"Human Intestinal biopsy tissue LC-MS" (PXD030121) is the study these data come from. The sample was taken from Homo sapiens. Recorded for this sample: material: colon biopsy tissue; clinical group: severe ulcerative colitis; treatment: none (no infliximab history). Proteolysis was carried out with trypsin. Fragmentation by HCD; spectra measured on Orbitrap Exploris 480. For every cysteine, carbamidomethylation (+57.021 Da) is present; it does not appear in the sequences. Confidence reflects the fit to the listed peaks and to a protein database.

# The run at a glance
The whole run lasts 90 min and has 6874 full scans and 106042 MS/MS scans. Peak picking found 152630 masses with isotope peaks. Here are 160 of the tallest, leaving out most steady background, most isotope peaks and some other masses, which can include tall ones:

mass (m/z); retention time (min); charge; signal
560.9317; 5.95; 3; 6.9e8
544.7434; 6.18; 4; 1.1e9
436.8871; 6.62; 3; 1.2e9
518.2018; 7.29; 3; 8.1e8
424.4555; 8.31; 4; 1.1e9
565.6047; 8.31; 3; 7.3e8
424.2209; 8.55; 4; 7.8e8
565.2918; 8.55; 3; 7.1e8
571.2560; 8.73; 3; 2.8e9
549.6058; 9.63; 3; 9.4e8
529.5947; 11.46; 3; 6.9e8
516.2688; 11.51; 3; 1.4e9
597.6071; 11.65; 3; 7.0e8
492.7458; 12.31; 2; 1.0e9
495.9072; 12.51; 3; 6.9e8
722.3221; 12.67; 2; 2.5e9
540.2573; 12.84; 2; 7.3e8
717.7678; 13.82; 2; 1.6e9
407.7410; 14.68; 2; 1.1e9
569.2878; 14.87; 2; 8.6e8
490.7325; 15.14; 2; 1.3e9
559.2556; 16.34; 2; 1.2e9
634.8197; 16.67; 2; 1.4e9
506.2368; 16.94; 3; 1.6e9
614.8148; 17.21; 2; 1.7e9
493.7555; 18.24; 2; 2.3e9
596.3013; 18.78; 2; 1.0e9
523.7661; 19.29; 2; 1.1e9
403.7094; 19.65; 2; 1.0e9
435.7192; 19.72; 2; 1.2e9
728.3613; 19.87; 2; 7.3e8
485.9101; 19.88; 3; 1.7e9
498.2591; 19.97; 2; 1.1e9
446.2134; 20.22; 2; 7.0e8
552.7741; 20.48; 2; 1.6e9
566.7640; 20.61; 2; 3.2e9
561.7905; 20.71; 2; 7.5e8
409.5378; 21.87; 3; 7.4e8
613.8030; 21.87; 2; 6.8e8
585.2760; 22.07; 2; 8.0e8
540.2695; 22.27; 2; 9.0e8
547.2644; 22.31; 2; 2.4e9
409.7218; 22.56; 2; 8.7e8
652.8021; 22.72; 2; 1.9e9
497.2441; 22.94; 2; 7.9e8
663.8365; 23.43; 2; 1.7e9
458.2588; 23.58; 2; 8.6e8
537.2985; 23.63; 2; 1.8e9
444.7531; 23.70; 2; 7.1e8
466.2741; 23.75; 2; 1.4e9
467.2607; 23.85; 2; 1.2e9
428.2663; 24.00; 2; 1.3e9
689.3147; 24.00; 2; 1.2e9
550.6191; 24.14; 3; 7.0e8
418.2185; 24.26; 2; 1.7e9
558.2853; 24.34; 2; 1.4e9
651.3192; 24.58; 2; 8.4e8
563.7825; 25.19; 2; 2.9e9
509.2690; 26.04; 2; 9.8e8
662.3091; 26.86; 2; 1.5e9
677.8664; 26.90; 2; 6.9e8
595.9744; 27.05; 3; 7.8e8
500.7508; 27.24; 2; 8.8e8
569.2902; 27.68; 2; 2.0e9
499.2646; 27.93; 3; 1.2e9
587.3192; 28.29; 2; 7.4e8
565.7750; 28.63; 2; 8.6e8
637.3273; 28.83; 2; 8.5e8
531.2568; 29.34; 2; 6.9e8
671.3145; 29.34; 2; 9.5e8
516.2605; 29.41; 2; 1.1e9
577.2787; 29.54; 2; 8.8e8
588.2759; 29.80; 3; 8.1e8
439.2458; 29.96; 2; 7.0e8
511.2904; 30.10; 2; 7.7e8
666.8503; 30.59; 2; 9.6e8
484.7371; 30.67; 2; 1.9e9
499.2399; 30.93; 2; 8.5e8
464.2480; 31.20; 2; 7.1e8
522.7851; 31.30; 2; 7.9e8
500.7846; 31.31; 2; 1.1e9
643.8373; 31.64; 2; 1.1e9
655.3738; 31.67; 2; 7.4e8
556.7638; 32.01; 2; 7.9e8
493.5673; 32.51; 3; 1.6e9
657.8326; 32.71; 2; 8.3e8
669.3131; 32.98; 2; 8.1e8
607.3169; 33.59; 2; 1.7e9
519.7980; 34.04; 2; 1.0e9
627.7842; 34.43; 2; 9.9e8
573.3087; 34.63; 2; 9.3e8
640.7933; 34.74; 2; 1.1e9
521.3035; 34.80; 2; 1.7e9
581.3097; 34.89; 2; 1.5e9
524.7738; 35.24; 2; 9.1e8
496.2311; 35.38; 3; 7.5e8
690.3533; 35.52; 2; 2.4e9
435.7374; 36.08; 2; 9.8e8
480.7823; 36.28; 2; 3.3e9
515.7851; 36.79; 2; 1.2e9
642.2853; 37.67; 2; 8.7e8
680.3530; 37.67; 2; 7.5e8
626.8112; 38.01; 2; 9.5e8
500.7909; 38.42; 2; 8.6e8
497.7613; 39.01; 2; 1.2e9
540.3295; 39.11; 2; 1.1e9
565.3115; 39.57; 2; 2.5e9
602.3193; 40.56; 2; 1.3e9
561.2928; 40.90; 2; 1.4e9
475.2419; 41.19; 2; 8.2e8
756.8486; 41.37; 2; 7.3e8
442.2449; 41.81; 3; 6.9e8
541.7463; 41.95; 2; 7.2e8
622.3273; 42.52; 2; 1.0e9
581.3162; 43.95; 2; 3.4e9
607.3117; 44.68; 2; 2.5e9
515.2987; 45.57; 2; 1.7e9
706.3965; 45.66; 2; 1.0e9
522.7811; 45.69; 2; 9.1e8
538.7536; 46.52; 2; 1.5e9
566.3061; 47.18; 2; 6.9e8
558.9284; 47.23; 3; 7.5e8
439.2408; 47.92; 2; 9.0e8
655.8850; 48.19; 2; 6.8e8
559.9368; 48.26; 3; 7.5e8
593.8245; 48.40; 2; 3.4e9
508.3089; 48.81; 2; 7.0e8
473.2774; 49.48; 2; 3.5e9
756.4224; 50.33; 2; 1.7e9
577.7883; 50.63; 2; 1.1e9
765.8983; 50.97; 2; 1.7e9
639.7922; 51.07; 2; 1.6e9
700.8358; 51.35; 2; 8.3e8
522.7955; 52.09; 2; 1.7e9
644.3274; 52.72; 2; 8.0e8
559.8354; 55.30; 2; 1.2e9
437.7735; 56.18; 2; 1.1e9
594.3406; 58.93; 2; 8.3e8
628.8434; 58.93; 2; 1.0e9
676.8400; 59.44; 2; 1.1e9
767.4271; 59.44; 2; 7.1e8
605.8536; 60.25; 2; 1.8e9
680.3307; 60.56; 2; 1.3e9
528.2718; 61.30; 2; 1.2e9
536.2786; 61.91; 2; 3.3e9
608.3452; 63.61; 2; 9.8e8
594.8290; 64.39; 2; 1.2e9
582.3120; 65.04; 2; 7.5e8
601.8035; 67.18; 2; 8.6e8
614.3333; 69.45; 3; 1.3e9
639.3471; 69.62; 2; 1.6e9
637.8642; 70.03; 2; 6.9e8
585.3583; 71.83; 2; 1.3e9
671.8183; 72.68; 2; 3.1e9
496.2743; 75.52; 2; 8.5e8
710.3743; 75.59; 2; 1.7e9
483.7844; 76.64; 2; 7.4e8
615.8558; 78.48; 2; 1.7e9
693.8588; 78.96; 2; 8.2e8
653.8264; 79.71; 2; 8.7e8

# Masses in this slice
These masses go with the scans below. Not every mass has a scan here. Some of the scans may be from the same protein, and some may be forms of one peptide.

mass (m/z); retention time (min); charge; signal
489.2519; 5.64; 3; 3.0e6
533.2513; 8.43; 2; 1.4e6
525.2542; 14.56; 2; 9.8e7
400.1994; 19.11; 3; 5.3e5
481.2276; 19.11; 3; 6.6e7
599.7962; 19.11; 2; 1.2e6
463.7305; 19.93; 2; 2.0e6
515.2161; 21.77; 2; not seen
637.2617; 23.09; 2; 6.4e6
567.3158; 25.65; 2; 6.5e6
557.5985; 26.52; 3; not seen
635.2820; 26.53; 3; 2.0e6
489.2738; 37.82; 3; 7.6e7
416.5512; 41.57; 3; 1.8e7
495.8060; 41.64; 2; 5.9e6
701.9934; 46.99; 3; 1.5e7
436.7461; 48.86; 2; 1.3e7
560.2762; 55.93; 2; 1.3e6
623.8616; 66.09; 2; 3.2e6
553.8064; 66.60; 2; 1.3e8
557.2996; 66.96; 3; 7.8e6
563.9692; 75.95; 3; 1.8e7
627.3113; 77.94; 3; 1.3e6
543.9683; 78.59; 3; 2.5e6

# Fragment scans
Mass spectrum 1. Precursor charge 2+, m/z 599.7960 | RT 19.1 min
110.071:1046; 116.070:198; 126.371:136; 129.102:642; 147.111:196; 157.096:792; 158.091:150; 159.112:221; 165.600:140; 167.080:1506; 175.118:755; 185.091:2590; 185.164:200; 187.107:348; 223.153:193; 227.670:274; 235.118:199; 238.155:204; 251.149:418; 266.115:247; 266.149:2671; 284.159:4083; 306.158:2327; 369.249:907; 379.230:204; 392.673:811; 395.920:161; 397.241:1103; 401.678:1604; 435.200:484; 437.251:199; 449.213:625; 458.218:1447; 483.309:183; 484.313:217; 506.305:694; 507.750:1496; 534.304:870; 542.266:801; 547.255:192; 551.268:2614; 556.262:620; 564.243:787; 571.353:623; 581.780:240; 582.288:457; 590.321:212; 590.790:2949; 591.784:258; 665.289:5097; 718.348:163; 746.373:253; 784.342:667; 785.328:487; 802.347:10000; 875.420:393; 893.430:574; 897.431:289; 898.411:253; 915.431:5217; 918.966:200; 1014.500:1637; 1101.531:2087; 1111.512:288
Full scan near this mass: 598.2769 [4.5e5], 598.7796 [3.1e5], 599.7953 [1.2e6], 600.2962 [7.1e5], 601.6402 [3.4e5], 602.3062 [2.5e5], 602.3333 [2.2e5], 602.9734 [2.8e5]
Fragment assignments:
- 110.071: immonium H
- 157.096: a2
- 158.091: y1-NH3
- 159.112: int SV-CO
- 167.080: b2-H2O
- 175.118: y1
- 185.091: b2
- 187.107: int SV
- 223.153: int LH-CO
- 251.149: int LH
- 266.149: b3-H2O
- 284.159: b3
- 306.158: y2
- 369.249: a4
- 379.230: b4-H2O
- 392.673: y6-H2O++
- 397.241: b4
- 401.678: y6++
- 435.200: y3
- 437.251: int SVLH
- 449.213: y7-H2O++
- 458.218: y7++
- 506.305: a5
- 507.750: y8++
- 534.304: b5
- 542.266: y9-H2O++
- 551.268: y9++
- 564.243: y4
- 590.790: p-H2O++
- 665.289: y5
- 746.373: b7-H2O
- 784.342: y6-H2O
- 785.328: y6-NH3
- 802.347: y6
- 875.420: b8-H2O
- 893.430: b8
- 898.411: y7-NH3
- 915.431: y7
- 1014.500: y8
- 1101.531: y9
Peptide: PSVLHTEEMR
P(correct): 99%

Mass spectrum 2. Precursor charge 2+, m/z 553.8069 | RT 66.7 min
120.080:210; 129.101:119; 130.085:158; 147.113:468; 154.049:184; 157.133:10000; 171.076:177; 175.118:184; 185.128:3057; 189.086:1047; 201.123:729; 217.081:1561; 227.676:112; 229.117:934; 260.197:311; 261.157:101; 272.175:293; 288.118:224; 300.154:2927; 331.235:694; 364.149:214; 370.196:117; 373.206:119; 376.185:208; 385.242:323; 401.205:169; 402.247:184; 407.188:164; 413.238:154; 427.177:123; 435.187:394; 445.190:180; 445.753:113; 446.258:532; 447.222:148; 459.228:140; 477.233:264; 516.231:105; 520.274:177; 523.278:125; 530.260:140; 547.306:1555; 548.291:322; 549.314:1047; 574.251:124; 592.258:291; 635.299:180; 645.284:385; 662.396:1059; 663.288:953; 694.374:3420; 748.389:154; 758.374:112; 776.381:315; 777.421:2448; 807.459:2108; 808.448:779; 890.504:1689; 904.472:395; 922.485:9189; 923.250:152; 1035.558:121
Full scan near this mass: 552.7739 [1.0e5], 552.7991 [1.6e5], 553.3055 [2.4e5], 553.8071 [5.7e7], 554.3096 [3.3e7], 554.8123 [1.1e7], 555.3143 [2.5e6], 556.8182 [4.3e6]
Fragment assignments:
- 120.080: immonium F
- 129.101: y1-H2O
- 130.085: y1-NH3
- 147.113: y1
- 157.133: a2
- 185.128: b2
- 189.086: int TD-CO
- 201.123: int ID-CO
- 217.081: int TD
- 229.117: int ID
- 260.197: y2
- 261.157: int LF
- 288.118: int TDA
- 300.154: b3
- 331.235: y3
- 364.149: int FTD
- 376.185: int DLF
- 385.242: a4
- 401.205: int TDAI
- 413.238: b4
- 435.187: int FTDA
- 446.258: y4
- 477.233: int DLFT
- 547.306: y5
- 694.374: y6
- 748.389: a7
- 758.374: b7-H2O
- 776.381: b7
- 807.459: y7
- 904.472: y8-H2O
- 922.485: y8
- 1035.558: y9
Peptide: AIDLFTDAIK
P(correct): 99%

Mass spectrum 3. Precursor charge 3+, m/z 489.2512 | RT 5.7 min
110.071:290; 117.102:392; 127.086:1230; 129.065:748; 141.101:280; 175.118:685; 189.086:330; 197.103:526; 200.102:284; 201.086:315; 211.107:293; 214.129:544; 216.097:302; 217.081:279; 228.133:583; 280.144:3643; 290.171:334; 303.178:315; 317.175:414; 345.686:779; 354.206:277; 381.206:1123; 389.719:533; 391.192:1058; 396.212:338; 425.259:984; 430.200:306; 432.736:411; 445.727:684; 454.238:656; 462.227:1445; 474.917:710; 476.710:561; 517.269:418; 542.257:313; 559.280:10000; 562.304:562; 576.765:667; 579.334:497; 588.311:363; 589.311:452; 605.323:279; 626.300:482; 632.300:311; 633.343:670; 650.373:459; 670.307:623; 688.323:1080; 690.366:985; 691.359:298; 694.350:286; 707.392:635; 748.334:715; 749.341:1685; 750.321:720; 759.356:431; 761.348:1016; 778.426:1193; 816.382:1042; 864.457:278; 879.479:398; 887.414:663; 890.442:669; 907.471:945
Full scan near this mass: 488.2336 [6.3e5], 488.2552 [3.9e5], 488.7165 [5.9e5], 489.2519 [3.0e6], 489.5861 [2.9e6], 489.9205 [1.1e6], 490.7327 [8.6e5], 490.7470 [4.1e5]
Fragment assignments:
- 129.065: int AG
- 175.118: y1
- 189.086: int SE-CO
- 197.103: b2-NH3
- 200.102: int AGA
- 201.086: int AE
- 214.129: b2
- 217.081: int SE
- 280.144: y5++
- 290.171: b5++
- 317.175: b6-NH3++
- 345.686: b7-NH3++
- 381.206: b8-NH3++
- 389.719: b8++
- 391.192: y3
- 445.727: b9-NH3++
- 454.238: b9++
- 462.227: y4
- 542.257: y5-NH3
- 559.280: y5
- 562.304: b5-NH3
- 579.334: b5
- 633.343: b6-NH3
- 650.373: b6
- 670.307: y6-H2O
- 688.323: y6
- 690.366: b7-NH3
- 707.392: b7
- 759.356: y7
- 778.426: b8
- 816.382: y8
- 879.479: a9
- 887.414: y9
- 890.442: b9-NH3
- 907.471: b9
Peptide: GRPPK(+43.01)AGAEPASER
P(correct): 90%

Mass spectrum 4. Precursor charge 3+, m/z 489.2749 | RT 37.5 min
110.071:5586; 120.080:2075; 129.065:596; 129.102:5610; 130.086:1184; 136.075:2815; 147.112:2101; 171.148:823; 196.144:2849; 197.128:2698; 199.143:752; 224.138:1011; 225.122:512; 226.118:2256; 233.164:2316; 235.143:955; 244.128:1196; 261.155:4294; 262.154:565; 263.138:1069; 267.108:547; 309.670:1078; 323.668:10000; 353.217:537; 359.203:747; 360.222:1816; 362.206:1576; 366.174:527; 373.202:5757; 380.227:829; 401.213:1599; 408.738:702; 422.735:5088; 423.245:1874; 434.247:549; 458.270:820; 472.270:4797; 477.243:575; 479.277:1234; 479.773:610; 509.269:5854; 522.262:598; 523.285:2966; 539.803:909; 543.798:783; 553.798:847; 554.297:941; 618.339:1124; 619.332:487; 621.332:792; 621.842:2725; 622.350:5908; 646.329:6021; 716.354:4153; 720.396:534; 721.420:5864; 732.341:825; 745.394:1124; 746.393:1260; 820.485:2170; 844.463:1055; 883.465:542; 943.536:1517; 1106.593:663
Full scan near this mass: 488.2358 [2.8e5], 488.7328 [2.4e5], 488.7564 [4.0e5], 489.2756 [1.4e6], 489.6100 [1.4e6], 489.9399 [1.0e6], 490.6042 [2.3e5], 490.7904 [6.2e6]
Fragment assignments: none
Peptide: no peptide assigned

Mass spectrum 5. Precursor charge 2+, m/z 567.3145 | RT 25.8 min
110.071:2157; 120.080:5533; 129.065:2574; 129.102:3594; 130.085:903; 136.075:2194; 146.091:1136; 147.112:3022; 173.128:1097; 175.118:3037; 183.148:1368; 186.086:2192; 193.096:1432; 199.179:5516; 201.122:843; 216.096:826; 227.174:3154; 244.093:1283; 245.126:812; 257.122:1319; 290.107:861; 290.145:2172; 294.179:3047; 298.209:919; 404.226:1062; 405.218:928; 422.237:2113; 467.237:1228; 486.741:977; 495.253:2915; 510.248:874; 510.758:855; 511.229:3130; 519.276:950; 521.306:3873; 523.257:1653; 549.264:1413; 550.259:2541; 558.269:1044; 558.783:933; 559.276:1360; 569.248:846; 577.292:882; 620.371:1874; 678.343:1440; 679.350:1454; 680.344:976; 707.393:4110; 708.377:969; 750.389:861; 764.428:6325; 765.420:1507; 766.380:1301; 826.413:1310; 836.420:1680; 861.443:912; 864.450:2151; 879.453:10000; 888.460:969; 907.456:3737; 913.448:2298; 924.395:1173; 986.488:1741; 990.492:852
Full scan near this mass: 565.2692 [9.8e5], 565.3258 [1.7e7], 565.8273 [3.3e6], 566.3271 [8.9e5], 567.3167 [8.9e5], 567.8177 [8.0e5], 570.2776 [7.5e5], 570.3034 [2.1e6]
Fragment assignments:
- 120.080: immonium F
- 129.102: y1-H2O
- 130.085: y1-NH3
- 147.112: y1
- 186.086: int GGA
- 199.179: a2
- 227.174: b2
- 244.093: int EGG
- 294.179: y2
- 298.209: b3
- 836.420: y8
- 907.456: y9
Peptide: ILAEGGGAK(+43.01)FK
P(correct): 90%

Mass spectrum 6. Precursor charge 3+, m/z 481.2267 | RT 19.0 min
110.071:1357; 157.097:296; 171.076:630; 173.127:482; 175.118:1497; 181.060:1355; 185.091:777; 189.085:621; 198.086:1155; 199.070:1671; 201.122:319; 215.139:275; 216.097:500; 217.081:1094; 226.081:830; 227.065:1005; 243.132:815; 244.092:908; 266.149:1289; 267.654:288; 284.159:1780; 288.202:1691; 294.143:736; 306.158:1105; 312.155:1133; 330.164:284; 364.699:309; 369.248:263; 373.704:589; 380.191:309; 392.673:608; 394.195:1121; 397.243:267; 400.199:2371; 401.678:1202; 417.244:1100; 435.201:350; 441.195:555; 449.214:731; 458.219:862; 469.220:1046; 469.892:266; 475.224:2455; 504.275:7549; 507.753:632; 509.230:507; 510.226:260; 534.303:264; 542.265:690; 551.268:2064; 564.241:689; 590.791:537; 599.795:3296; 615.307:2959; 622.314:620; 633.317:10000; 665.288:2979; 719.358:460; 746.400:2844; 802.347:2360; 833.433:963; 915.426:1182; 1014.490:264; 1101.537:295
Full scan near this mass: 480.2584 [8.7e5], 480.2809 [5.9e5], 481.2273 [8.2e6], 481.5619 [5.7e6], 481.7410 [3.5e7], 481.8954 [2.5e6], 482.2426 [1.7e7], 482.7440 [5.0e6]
Compared with scan 1, the neutral mass is about 243.08 Da heavier. The two peak together, so the shorter may have broken off the longer in the ion source. Recurring here: that scan's y6, y6++, y7, y7++, y8, y8++, y9 and y9++.
Fragment assignments:
- 110.071: immonium H
- 175.118: y1
- 216.097: a2
- 226.081: b2-H2O
- 227.065: b2-NH3
- 244.092: b2
- 266.149: int PSV-H2O
- 284.159: int PSV
- 306.158: y2
- 380.191: b7-H2O++
- 392.673: y6-H2O++
- 397.243: int PSVL
- 400.199: y10+++
- 401.678: y6++
- 435.201: y3
- 449.214: y7-H2O++
- 458.219: y7++
- 475.224: p-H2O+++
- 507.753: y8++
- 509.230: b5-H2O
- 534.303: int PSVLH
- 542.265: y9-H2O++
- 551.268: y9++
- 564.241: y4
- 590.791: y10-H2O++
- 599.795: y10++
- 622.314: b6-H2O
- 665.288: y5
- 802.347: y6
- 915.426: y7
- 1014.490: y8
- 1101.537: y9
Peptide: QDPSVLHTEEMR
P(correct): 99%

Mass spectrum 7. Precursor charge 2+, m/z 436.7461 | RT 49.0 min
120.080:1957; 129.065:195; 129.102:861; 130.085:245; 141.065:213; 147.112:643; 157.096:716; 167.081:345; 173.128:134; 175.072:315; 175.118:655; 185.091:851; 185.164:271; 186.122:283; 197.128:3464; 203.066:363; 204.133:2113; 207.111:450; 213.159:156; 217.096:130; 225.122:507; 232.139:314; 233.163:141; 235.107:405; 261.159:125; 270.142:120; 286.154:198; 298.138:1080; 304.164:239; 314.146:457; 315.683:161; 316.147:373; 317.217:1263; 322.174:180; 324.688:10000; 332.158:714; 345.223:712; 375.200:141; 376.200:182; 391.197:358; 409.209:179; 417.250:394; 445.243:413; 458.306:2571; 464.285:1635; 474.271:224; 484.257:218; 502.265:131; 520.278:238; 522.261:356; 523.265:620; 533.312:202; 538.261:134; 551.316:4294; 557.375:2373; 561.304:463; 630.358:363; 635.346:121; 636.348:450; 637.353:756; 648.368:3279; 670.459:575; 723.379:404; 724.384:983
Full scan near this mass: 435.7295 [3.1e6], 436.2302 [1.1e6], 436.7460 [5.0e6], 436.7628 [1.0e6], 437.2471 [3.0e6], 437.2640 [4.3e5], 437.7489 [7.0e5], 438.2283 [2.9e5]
Fragment assignments:
- 120.080: immonium F
- 129.102: y1-H2O
- 130.085: y1-NH3
- 147.112: y1
- 157.096: int PS-CO
- 167.081: int PS-H2O
- 185.091: int PS
- 186.122: y2-H2O
- 197.128: a2
- 204.133: y2
- 207.111: b2-H2O
- 217.096: int SF-H2O
- 225.122: b2
- 233.163: int FL-CO
- 235.107: int SF
- 261.159: int FL
- 304.164: b3-H2O
- 314.146: int PSF-H2O
- 315.683: y6-H2O++
- 317.217: y3
- 322.174: b3
- 324.688: y6++
- 332.158: int PSF
- 391.197: b4-H2O
- 409.209: b4
- 445.243: int LPSF
- 464.285: y4
- 502.265: int PSFLG
- 538.261: b5-H2O
- 551.316: y5
- 630.358: y6-H2O
- 648.368: y6
Peptide: (-18.01)-ELPSFLGK
P(correct): 65%

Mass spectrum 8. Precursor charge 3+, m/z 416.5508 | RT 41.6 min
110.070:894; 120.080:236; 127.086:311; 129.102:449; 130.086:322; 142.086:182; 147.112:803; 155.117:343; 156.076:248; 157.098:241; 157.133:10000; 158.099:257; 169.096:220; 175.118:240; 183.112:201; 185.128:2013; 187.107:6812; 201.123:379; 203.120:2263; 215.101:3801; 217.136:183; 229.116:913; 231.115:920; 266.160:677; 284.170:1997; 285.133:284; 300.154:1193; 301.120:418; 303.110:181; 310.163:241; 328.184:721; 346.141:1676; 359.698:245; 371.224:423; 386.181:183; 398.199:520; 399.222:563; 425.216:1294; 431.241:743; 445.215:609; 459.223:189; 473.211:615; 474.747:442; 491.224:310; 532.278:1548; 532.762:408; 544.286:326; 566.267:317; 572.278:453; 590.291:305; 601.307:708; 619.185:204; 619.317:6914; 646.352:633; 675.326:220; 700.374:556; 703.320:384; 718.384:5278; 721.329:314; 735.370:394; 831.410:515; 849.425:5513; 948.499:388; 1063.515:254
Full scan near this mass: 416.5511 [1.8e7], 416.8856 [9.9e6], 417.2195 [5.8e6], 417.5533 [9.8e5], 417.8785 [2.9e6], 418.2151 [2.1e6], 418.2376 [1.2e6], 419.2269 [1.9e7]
Fragment assignments:
- 110.070: immonium H
- 120.080: immonium F
- 129.102: y1-H2O
- 130.086: y1-NH3
- 147.112: y1
- 157.133: a2
- 169.096: int VS-H2O
- 185.128: b2
- 187.107: int VS
- 201.123: int LD-CO
- 203.120: int VM-CO
- 215.101: int DV
- 229.116: int LD
- 231.115: int VM
- 266.160: y2-H2O
- 284.170: y2
- 285.133: int FH
- 300.154: b3
- 310.163: y5++
- 328.184: int LDV
- 346.141: int DVM
- 359.698: y6++
- 386.181: int TFH
- 399.222: b4
- 425.216: y7++
- 431.241: y3
- 459.223: int LDVM
- 473.211: int STFH
- 474.747: y8++
- 601.307: y5-H2O
- 619.317: y5
- 700.374: y6-H2O
- 718.384: y6
- 831.410: y7-H2O
- 849.425: y7
- 948.499: y8
- 1063.515: y9
Peptide: ALDVMVSTFHK
P(correct): 99%

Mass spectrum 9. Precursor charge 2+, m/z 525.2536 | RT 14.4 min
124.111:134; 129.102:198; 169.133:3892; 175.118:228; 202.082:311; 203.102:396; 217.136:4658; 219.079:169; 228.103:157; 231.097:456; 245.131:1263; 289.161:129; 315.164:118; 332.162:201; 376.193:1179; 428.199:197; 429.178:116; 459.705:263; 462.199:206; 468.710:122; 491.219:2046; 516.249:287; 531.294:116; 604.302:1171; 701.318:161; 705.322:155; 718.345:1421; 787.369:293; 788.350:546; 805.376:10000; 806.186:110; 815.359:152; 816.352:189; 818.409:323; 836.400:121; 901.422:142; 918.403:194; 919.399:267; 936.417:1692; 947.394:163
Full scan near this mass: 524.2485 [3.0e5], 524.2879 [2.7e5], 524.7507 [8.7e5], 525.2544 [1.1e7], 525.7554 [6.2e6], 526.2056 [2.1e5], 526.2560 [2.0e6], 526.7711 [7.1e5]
Fragment assignments:
- 175.118: y1
- 202.082: int SN
- 217.136: a2
- 219.079: int MS
- 245.131: b2
- 289.161: y2
- 315.164: int SNL
- 332.162: b3
- 376.193: y3
- 428.199: b4-H2O
- 429.178: b4-NH3
- 459.705: y8-H2O++
- 468.710: y8++
- 491.219: y4
- 516.249: p-H2O++
- 604.302: y5
- 701.318: y6-NH3
- 718.345: y6
- 787.369: y7-H2O
- 788.350: y7-NH3
- 805.376: y7
- 918.403: y8-H2O
- 936.417: y8
Peptide: LMSNLDSNR
P(correct): 99%

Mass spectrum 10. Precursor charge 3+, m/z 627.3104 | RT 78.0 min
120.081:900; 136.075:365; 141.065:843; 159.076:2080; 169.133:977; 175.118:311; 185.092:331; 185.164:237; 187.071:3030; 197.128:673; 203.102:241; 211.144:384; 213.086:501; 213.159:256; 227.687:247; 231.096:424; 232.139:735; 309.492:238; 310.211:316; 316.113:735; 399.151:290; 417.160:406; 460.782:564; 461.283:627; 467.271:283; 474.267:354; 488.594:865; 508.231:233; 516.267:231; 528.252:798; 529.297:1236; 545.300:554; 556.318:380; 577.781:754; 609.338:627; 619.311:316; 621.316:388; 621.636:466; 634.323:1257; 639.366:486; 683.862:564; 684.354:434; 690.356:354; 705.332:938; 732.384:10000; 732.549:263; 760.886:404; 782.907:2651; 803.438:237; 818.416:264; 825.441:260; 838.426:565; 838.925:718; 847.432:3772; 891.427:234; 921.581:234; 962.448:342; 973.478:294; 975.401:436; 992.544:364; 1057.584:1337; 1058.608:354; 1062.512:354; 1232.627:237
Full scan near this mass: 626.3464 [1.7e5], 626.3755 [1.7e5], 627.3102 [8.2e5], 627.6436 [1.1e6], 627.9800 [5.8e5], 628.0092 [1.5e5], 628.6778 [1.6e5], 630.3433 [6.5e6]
Fragment assignments: none
Peptide: no reliable match

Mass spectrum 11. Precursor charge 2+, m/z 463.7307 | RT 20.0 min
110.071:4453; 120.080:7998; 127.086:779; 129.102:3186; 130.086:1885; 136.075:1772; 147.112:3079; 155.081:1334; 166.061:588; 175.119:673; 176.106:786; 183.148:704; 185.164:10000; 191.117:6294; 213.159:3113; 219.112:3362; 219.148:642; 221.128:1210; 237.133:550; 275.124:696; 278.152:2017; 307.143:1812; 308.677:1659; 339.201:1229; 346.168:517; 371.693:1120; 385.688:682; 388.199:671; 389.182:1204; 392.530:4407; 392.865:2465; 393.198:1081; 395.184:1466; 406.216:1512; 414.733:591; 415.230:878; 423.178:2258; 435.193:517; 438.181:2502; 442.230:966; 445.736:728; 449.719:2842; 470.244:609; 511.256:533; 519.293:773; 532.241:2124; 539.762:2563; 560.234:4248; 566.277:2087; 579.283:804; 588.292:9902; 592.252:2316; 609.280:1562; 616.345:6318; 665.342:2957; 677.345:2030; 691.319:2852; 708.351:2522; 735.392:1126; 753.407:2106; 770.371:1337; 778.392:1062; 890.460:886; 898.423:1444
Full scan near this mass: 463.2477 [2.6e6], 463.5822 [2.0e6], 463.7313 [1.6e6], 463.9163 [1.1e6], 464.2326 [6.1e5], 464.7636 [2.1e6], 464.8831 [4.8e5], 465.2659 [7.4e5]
Fragment assignments:
- 120.080: immonium F
- 129.102: y1-H2O
- 130.086: y1-NH3
- 147.112: y1
- 191.117: a2
- 219.112: b2
- 307.143: y2
- 346.168: y5-NH3++
- 438.181: y3
- 592.252: y4-NH3
- 609.280: y4
- 691.319: y5-NH3
- 708.351: y5
Peptide: AFVK(+43.01)MCK
P(correct): 90%

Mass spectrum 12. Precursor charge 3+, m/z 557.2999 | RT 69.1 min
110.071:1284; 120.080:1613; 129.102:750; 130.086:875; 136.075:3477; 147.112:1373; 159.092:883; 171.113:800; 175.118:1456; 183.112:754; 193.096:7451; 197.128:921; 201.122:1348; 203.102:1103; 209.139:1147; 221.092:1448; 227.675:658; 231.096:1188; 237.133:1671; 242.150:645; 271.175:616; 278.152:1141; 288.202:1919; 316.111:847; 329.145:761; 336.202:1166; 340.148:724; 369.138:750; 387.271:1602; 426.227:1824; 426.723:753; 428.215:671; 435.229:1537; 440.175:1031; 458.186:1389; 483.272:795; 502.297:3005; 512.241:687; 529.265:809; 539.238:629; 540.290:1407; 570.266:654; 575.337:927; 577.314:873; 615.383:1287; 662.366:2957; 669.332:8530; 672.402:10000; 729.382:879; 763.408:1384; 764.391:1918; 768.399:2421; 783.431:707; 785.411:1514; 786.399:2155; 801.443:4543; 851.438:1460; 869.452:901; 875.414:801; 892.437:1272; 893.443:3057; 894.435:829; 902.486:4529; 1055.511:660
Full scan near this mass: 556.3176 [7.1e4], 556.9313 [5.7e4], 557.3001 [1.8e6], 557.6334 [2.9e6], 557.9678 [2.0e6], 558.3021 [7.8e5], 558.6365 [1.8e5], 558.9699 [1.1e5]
Fragment assignments:
- 110.071: immonium H
- 120.080: immonium F
- 171.113: int GL
- 175.118: y1
- 183.112: int VT-H2O
- 201.122: int VT
- 203.102: int TE-CO
- 209.139: a2
- 231.096: int TE
- 237.133: b2
- 271.175: y2-NH3
- 288.202: y2
- 336.202: b3
- 387.271: y3
- 426.227: b8-H2O++
- 435.229: b8++
- 483.272: b4
- 502.297: y4
- 540.290: b5
- 615.383: y5
- 669.332: b6
- 672.402: y6
- 768.399: b7
- 783.431: y7-H2O
- 801.443: y7
- 851.438: b8-H2O
- 869.452: b8
- 902.486: y8
- 1055.511: b10
Peptide: HVVFGEVTEGLDVLR
P(correct): 99%

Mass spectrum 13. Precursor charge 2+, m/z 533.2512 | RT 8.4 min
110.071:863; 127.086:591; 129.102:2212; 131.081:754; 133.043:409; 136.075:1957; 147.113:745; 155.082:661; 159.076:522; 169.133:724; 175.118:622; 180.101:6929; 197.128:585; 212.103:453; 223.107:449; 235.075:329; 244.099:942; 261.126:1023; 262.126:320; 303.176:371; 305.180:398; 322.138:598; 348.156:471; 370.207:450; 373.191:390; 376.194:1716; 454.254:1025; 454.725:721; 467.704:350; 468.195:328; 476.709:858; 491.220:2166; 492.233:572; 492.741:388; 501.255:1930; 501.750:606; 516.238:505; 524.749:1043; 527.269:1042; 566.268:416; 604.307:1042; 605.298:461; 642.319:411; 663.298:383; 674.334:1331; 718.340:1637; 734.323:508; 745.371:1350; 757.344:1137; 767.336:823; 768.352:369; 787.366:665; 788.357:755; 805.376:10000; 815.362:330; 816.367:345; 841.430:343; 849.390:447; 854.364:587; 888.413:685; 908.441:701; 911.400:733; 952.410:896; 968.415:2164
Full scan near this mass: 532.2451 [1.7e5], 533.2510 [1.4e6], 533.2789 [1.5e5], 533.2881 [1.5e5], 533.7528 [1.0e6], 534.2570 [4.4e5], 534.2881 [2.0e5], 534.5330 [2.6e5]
Against scan 9, the neutral mass is about 16.00 Da heavier. Shared peaks include scan 9's y1, y3, y4, y5, y6 and y7. Moved by the same mass, divided by the ion's charge: scan 9's b2 to 261.126, b3 to 348.156, y8 to 952.410, y8++ to 476.709.
Fragment assignments:
- 175.118: y1
- 197.128: b2-CH4SO
- 261.126: b2
- 348.156: b3
- 376.194: y3
- 467.704: y8-H2O++
- 468.195: y8-NH3++
- 476.709: y8++
- 491.220: y4
- 501.255: p-CH4SO++
- 604.307: y5
- 718.340: y6
- 787.366: y7-H2O
- 788.357: y7-NH3
- 805.376: y7
- 888.413: y8-CH4SO
- 952.410: y8
Peptide: LM(+15.99)SNLDSNR
P(correct): 99%

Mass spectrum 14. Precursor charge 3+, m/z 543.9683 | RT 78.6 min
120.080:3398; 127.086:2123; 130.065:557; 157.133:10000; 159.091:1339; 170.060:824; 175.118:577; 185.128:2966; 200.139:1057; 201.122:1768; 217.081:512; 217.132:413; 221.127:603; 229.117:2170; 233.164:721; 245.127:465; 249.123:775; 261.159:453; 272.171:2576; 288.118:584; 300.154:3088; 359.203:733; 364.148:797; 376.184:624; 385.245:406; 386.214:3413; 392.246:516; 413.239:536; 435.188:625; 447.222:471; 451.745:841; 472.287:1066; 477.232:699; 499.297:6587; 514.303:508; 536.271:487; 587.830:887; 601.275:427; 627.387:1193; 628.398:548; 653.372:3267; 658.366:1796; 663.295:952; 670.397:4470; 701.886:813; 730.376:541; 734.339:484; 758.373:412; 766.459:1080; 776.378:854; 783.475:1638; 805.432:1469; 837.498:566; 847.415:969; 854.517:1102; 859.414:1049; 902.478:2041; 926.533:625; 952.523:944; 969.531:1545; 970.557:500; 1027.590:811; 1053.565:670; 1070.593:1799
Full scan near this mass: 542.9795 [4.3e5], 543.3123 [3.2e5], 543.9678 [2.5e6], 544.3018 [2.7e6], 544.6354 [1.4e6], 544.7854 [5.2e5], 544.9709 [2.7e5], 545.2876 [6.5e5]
Against scan 2, the neutral mass is about 523.28 Da heavier. Recurring here: scan 2's b2, b3, b4 and b7. Moved by the same mass: scan 2's y1 to 670.397 (y5 here), y2 to 783.475 (y6 here), y3 to 854.517 (y7 here), y5 to 1070.593 (y9 here).
Fragment assignments:
- 120.080: immonium F
- 157.133: a2
- 175.118: y1
- 185.128: b2
- 201.122: int ID-CO
- 217.081: int TD
- 221.127: int FT-CO
- 229.117: int ID
- 233.164: int LF-CO
- 249.123: int FT
- 261.159: int LF
- 272.171: y2
- 288.118: int TDA
- 300.154: b3
- 364.148: int FTD
- 376.184: int DLF
- 385.245: a4
- 386.214: y3
- 392.246: y6++
- 413.239: b4
- 435.188: int FTDA
- 477.232: int DLFT
- 499.297: y4
- 653.372: y5-NH3
- 670.397: y5
- 758.373: b7-H2O
- 766.459: y6-NH3
- 776.378: b7
- 783.475: y6
- 837.498: y7-NH3
- 847.415: b8
- 854.517: y7
- 952.523: y8-NH3
- 1053.565: y9-NH3
- 1070.593: y9
Peptide: AIDLFTDAIK(+43.01)LNPR
P(correct): 90%

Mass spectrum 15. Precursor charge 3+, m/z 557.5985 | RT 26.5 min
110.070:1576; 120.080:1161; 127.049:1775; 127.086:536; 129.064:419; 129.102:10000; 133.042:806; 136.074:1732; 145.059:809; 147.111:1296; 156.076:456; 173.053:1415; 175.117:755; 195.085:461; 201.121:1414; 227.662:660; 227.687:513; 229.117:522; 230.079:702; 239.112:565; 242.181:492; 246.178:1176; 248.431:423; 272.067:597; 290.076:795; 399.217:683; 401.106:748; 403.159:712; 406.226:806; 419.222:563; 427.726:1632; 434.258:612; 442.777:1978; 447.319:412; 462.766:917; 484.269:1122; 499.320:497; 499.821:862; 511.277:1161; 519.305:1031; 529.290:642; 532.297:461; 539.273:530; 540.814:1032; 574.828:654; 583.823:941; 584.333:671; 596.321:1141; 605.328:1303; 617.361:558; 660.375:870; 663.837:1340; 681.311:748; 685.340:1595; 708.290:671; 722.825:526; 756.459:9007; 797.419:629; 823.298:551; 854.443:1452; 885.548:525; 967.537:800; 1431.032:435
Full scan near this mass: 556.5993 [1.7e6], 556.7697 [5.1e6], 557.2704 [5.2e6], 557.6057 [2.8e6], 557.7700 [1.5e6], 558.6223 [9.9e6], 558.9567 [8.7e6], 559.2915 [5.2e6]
Fragment assignments:
- 110.070: immonium H
- 133.042: immonium C(cam)
- 145.059: a2
- 173.053: b2
- 175.117: y1
- 399.217: y6++
- 403.159: int CEL
- 419.222: y7-NH3++
- 427.726: y7++
- 484.269: y8++
- 532.297: y9-NH3++
- 540.814: y9++
- 596.321: y10-H2O++
- 605.328: y10++
- 660.375: y5
- 685.340: y11++
- 797.419: y6
- 854.443: y7
- 967.537: y8
Peptide: GDECELLGHSK(+43.01)NIR
P(correct): 75%

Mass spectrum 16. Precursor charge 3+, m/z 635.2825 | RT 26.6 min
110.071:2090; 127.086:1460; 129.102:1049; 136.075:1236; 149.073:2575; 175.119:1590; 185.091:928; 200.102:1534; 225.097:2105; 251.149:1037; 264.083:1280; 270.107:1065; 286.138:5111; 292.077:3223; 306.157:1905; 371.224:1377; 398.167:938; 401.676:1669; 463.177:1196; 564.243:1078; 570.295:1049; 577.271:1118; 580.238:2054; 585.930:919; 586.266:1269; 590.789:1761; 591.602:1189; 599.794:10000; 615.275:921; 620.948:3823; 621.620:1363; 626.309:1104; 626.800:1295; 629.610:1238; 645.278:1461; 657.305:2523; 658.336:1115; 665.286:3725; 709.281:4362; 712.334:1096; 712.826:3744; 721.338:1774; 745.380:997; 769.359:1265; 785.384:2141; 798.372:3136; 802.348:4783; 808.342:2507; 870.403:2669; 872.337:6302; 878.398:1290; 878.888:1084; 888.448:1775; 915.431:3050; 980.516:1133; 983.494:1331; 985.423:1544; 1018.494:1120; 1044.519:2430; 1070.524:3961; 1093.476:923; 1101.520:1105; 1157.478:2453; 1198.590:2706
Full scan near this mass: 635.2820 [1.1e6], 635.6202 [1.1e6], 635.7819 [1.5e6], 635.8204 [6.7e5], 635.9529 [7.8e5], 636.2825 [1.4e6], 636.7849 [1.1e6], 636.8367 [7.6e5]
Relative to scan 6, the neutral mass is about 462.17 Da heavier. Shared peaks include scan 6's y2, y4, y5, y6, y6++, y7, y9 and y10++.
Fragment assignments:
- 110.071: immonium H
- 175.119: y1
- 185.091: int PS
- 251.149: int LH
- 264.083: a2
- 292.077: b2
- 306.157: y2
- 401.676: y6++
- 463.177: b3
- 564.243: y4
- 590.789: y10-H2O++
- 591.602: y14+++
- 599.794: y10++
- 629.610: p-NH3+++
- 657.305: y11++
- 665.286: y5
- 712.334: y12-H2O++
- 712.826: y12-NH3++
- 721.338: y12++
- 798.372: y13-NH3++
- 802.348: y6
- 872.337: b7-H2O
- 878.398: y14-NH3++
- 915.431: y7
- 1101.520: y9
- 1198.590: y10
Peptide: MCK(+43.01)QDPSVLHTEEMR
P(correct): 80%
Runners-up: (+43.01)-MCKQDPSVLHTEEMR, probability 5%

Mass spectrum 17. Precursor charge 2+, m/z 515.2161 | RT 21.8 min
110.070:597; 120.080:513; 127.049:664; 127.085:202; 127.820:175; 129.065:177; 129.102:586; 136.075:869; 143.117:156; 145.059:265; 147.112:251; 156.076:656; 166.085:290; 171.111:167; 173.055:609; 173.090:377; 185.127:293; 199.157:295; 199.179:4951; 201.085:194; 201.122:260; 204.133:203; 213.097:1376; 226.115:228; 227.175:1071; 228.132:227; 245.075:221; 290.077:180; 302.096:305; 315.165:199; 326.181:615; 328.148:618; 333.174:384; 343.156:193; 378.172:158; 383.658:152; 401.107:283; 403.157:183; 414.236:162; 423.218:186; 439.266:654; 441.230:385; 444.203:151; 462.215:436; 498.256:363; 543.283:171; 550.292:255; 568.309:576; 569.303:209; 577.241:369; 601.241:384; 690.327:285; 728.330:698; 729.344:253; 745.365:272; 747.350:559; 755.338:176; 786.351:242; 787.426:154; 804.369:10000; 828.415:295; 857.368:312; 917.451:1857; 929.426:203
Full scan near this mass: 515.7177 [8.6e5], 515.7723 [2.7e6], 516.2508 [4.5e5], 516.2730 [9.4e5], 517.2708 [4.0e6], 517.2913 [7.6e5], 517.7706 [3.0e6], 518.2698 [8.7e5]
Fragment assignments:
- 110.070: immonium H
- 145.059: a2
- 156.076: y1
- 173.055: b2
- 213.097: y2
- 302.096: b3
- 326.181: y3
- 439.266: y4
- 550.292: y5-H2O
- 568.309: y5
- 728.330: y6
- 857.368: y7
Peptide: GDECELLGH
P(correct): 99%

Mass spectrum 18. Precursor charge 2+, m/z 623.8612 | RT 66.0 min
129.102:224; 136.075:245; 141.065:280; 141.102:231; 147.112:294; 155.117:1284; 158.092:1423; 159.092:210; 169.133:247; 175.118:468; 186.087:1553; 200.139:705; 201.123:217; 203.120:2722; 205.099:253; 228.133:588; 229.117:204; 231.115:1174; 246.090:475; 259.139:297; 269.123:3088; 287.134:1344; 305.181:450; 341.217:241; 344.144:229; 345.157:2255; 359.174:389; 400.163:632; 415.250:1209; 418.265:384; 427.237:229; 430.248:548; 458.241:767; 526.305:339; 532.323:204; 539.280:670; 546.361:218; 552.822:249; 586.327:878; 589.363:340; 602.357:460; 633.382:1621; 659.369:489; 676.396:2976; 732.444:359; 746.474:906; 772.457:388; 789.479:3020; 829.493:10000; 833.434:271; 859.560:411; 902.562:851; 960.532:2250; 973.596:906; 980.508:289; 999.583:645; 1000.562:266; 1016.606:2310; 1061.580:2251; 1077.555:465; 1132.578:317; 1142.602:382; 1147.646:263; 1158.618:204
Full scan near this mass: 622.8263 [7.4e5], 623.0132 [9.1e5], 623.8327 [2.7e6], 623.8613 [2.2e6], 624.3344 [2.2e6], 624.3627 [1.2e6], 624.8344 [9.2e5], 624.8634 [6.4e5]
Fragment assignments:
- 129.102: y1-H2O
- 147.112: y1
- 200.139: y2-H2O
- 201.123: y2-NH3
- 203.120: a2
- 231.115: b2
- 305.181: y3
- 341.217: int NLI
- 345.157: b3
- 359.174: int MNL
- 418.265: y4
- 430.248: a4
- 458.241: b4
- 589.363: y5
- 659.369: y6-NH3
- 676.396: y6
- 772.457: y7-NH3
- 789.479: y7
- 902.562: y8
- 999.583: y9-NH3
- 1016.606: y9
- 1147.646: y10
Peptide: VMNLISK(+43.01)LSAK
P(correct): 90%

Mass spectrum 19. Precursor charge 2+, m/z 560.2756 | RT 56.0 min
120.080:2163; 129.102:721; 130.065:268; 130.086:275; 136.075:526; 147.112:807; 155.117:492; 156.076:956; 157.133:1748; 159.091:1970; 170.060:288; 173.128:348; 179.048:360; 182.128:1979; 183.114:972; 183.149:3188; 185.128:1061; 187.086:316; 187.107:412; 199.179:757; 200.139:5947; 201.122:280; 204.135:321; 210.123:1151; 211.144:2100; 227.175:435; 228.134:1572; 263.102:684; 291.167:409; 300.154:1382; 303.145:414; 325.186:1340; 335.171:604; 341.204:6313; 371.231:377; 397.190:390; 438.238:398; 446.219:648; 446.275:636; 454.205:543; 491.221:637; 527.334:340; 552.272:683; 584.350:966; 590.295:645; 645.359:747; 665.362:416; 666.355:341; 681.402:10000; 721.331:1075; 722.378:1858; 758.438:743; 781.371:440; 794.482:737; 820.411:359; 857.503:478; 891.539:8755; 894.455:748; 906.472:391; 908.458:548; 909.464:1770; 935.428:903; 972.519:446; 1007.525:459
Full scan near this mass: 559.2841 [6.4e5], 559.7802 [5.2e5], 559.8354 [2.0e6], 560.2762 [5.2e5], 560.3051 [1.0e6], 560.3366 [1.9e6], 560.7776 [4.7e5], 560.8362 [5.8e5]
Compared with scan 8, the neutral mass is about 128.09 Da lighter. Shared peaks include that scan's b2 and b3. Moved by the same mass: scan 8's y2 to 156.076 (y1 here), y3 to 303.145 (y2 here), y5 to 491.221 (y4 here), y6 to 590.295 (y5 here), y7 to 721.331 (y6 here).
Fragment assignments:
- 120.080: immonium F
- 156.076: y1
- 157.133: a2
- 185.128: b2
- 300.154: b3
- 303.145: y2
- 491.221: y4
- 590.295: y5
- 721.331: y6
- 935.428: y8
Peptide: ALDVMVSTFH
P(correct): 90%

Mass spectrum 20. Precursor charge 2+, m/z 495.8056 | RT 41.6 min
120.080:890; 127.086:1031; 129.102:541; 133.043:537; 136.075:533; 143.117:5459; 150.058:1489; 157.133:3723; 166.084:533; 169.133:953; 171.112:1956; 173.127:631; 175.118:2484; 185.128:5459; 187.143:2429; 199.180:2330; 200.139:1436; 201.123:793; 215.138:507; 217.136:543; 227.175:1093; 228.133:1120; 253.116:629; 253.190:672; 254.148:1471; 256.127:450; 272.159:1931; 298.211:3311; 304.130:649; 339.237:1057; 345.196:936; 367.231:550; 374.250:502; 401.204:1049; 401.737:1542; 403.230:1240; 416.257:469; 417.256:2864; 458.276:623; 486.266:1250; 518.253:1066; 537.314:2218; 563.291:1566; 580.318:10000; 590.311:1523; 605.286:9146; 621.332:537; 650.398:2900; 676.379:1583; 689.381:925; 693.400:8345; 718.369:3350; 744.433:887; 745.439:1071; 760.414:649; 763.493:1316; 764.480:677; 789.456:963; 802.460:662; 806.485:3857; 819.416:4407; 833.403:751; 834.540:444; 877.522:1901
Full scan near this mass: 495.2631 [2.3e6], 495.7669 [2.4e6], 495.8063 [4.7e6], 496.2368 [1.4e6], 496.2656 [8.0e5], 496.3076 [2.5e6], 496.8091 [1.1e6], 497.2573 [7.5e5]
Fragment assignments:
- 136.075: immonium Y
- 157.133: a2
- 175.118: y1
- 185.128: b2
- 298.211: b3
- 417.256: y3
- 563.291: y4-NH3
- 580.318: y4
- 676.379: y5-NH3
- 693.400: y5
- 789.456: y6-NH3
- 806.485: y6
- 877.522: y7
Peptide: LAILYAK(+43.01)R
P(correct): 90%

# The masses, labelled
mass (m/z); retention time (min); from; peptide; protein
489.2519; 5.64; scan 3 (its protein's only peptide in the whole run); GRPPK(+43.01)AGAEPASER; KNG1 (or a close relative) (rests on one peptide)
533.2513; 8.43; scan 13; LM(+15.99)SNLDSNR; S100A4
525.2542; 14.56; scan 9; LMSNLDSNR; S100A4
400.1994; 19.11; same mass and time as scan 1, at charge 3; PSVLHTEEMR; ST13 (or a close relative)
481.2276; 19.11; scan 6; QDPSVLHTEEMR; ST13 (or a close relative)
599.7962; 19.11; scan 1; PSVLHTEEMR; ST13 (or a close relative)
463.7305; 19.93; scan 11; AFVK(+43.01)MCK; ST13 (or a close relative)
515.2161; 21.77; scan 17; GDECELLGH; TUFM
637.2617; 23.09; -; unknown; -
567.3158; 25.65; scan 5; ILAEGGGAK(+43.01)FK; TUFM
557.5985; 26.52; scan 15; GDECELLGHSK(+43.01)NIR (uncertain); TUFM, if the peptide is right
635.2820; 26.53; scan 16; MCK(+43.01)QDPSVLHTEEMR (site uncertain); ST13 (or a close relative)
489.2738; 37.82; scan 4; unknown; -
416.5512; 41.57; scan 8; ALDVMVSTFHK; S100A4
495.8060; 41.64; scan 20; LAILYAK(+43.01)R; ST13 (or a close relative)
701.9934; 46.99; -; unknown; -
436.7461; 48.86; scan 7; (-18.01)-ELPSFLGK (uncertain); S100A4, if the peptide is right
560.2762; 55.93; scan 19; ALDVMVSTFH; S100A4
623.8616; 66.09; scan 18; VMNLISK(+43.01)LSAK; ST13 (or a close relative)
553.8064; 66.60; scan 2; AIDLFTDAIK; ST13 (or a close relative)
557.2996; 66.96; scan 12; HVVFGEVTEGLDVLR; PPIE
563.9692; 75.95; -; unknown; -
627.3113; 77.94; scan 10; unknown; -
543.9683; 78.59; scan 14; AIDLFTDAIK(+43.01)LNPR; ST13 (or a close relative)

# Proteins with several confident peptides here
- Scans 1, 2, 6, 11, 14, 16, 18 and 20: 8 peptides of Hsc70-interacting protein (ST13, P50502). These scans cover residues 11-29, 133-154 and 354-364 of its 369 residues. Each could also come from a close relative.
- Scans 5 and 17: 2 peptides of Elongation factor Tu, mitochondrial (TUFM, P49411). These scans cover residues 83-93 and 290-298 of its 455 residues. Scan 15 may belong here too.
- Scans 8, 9, 13 and 19: 3 peptides of Protein S100-A4 (S100A4, P26447). These scans cover residues 8-18 and 58-66 of its 101 residues. Scan 7 may belong here too.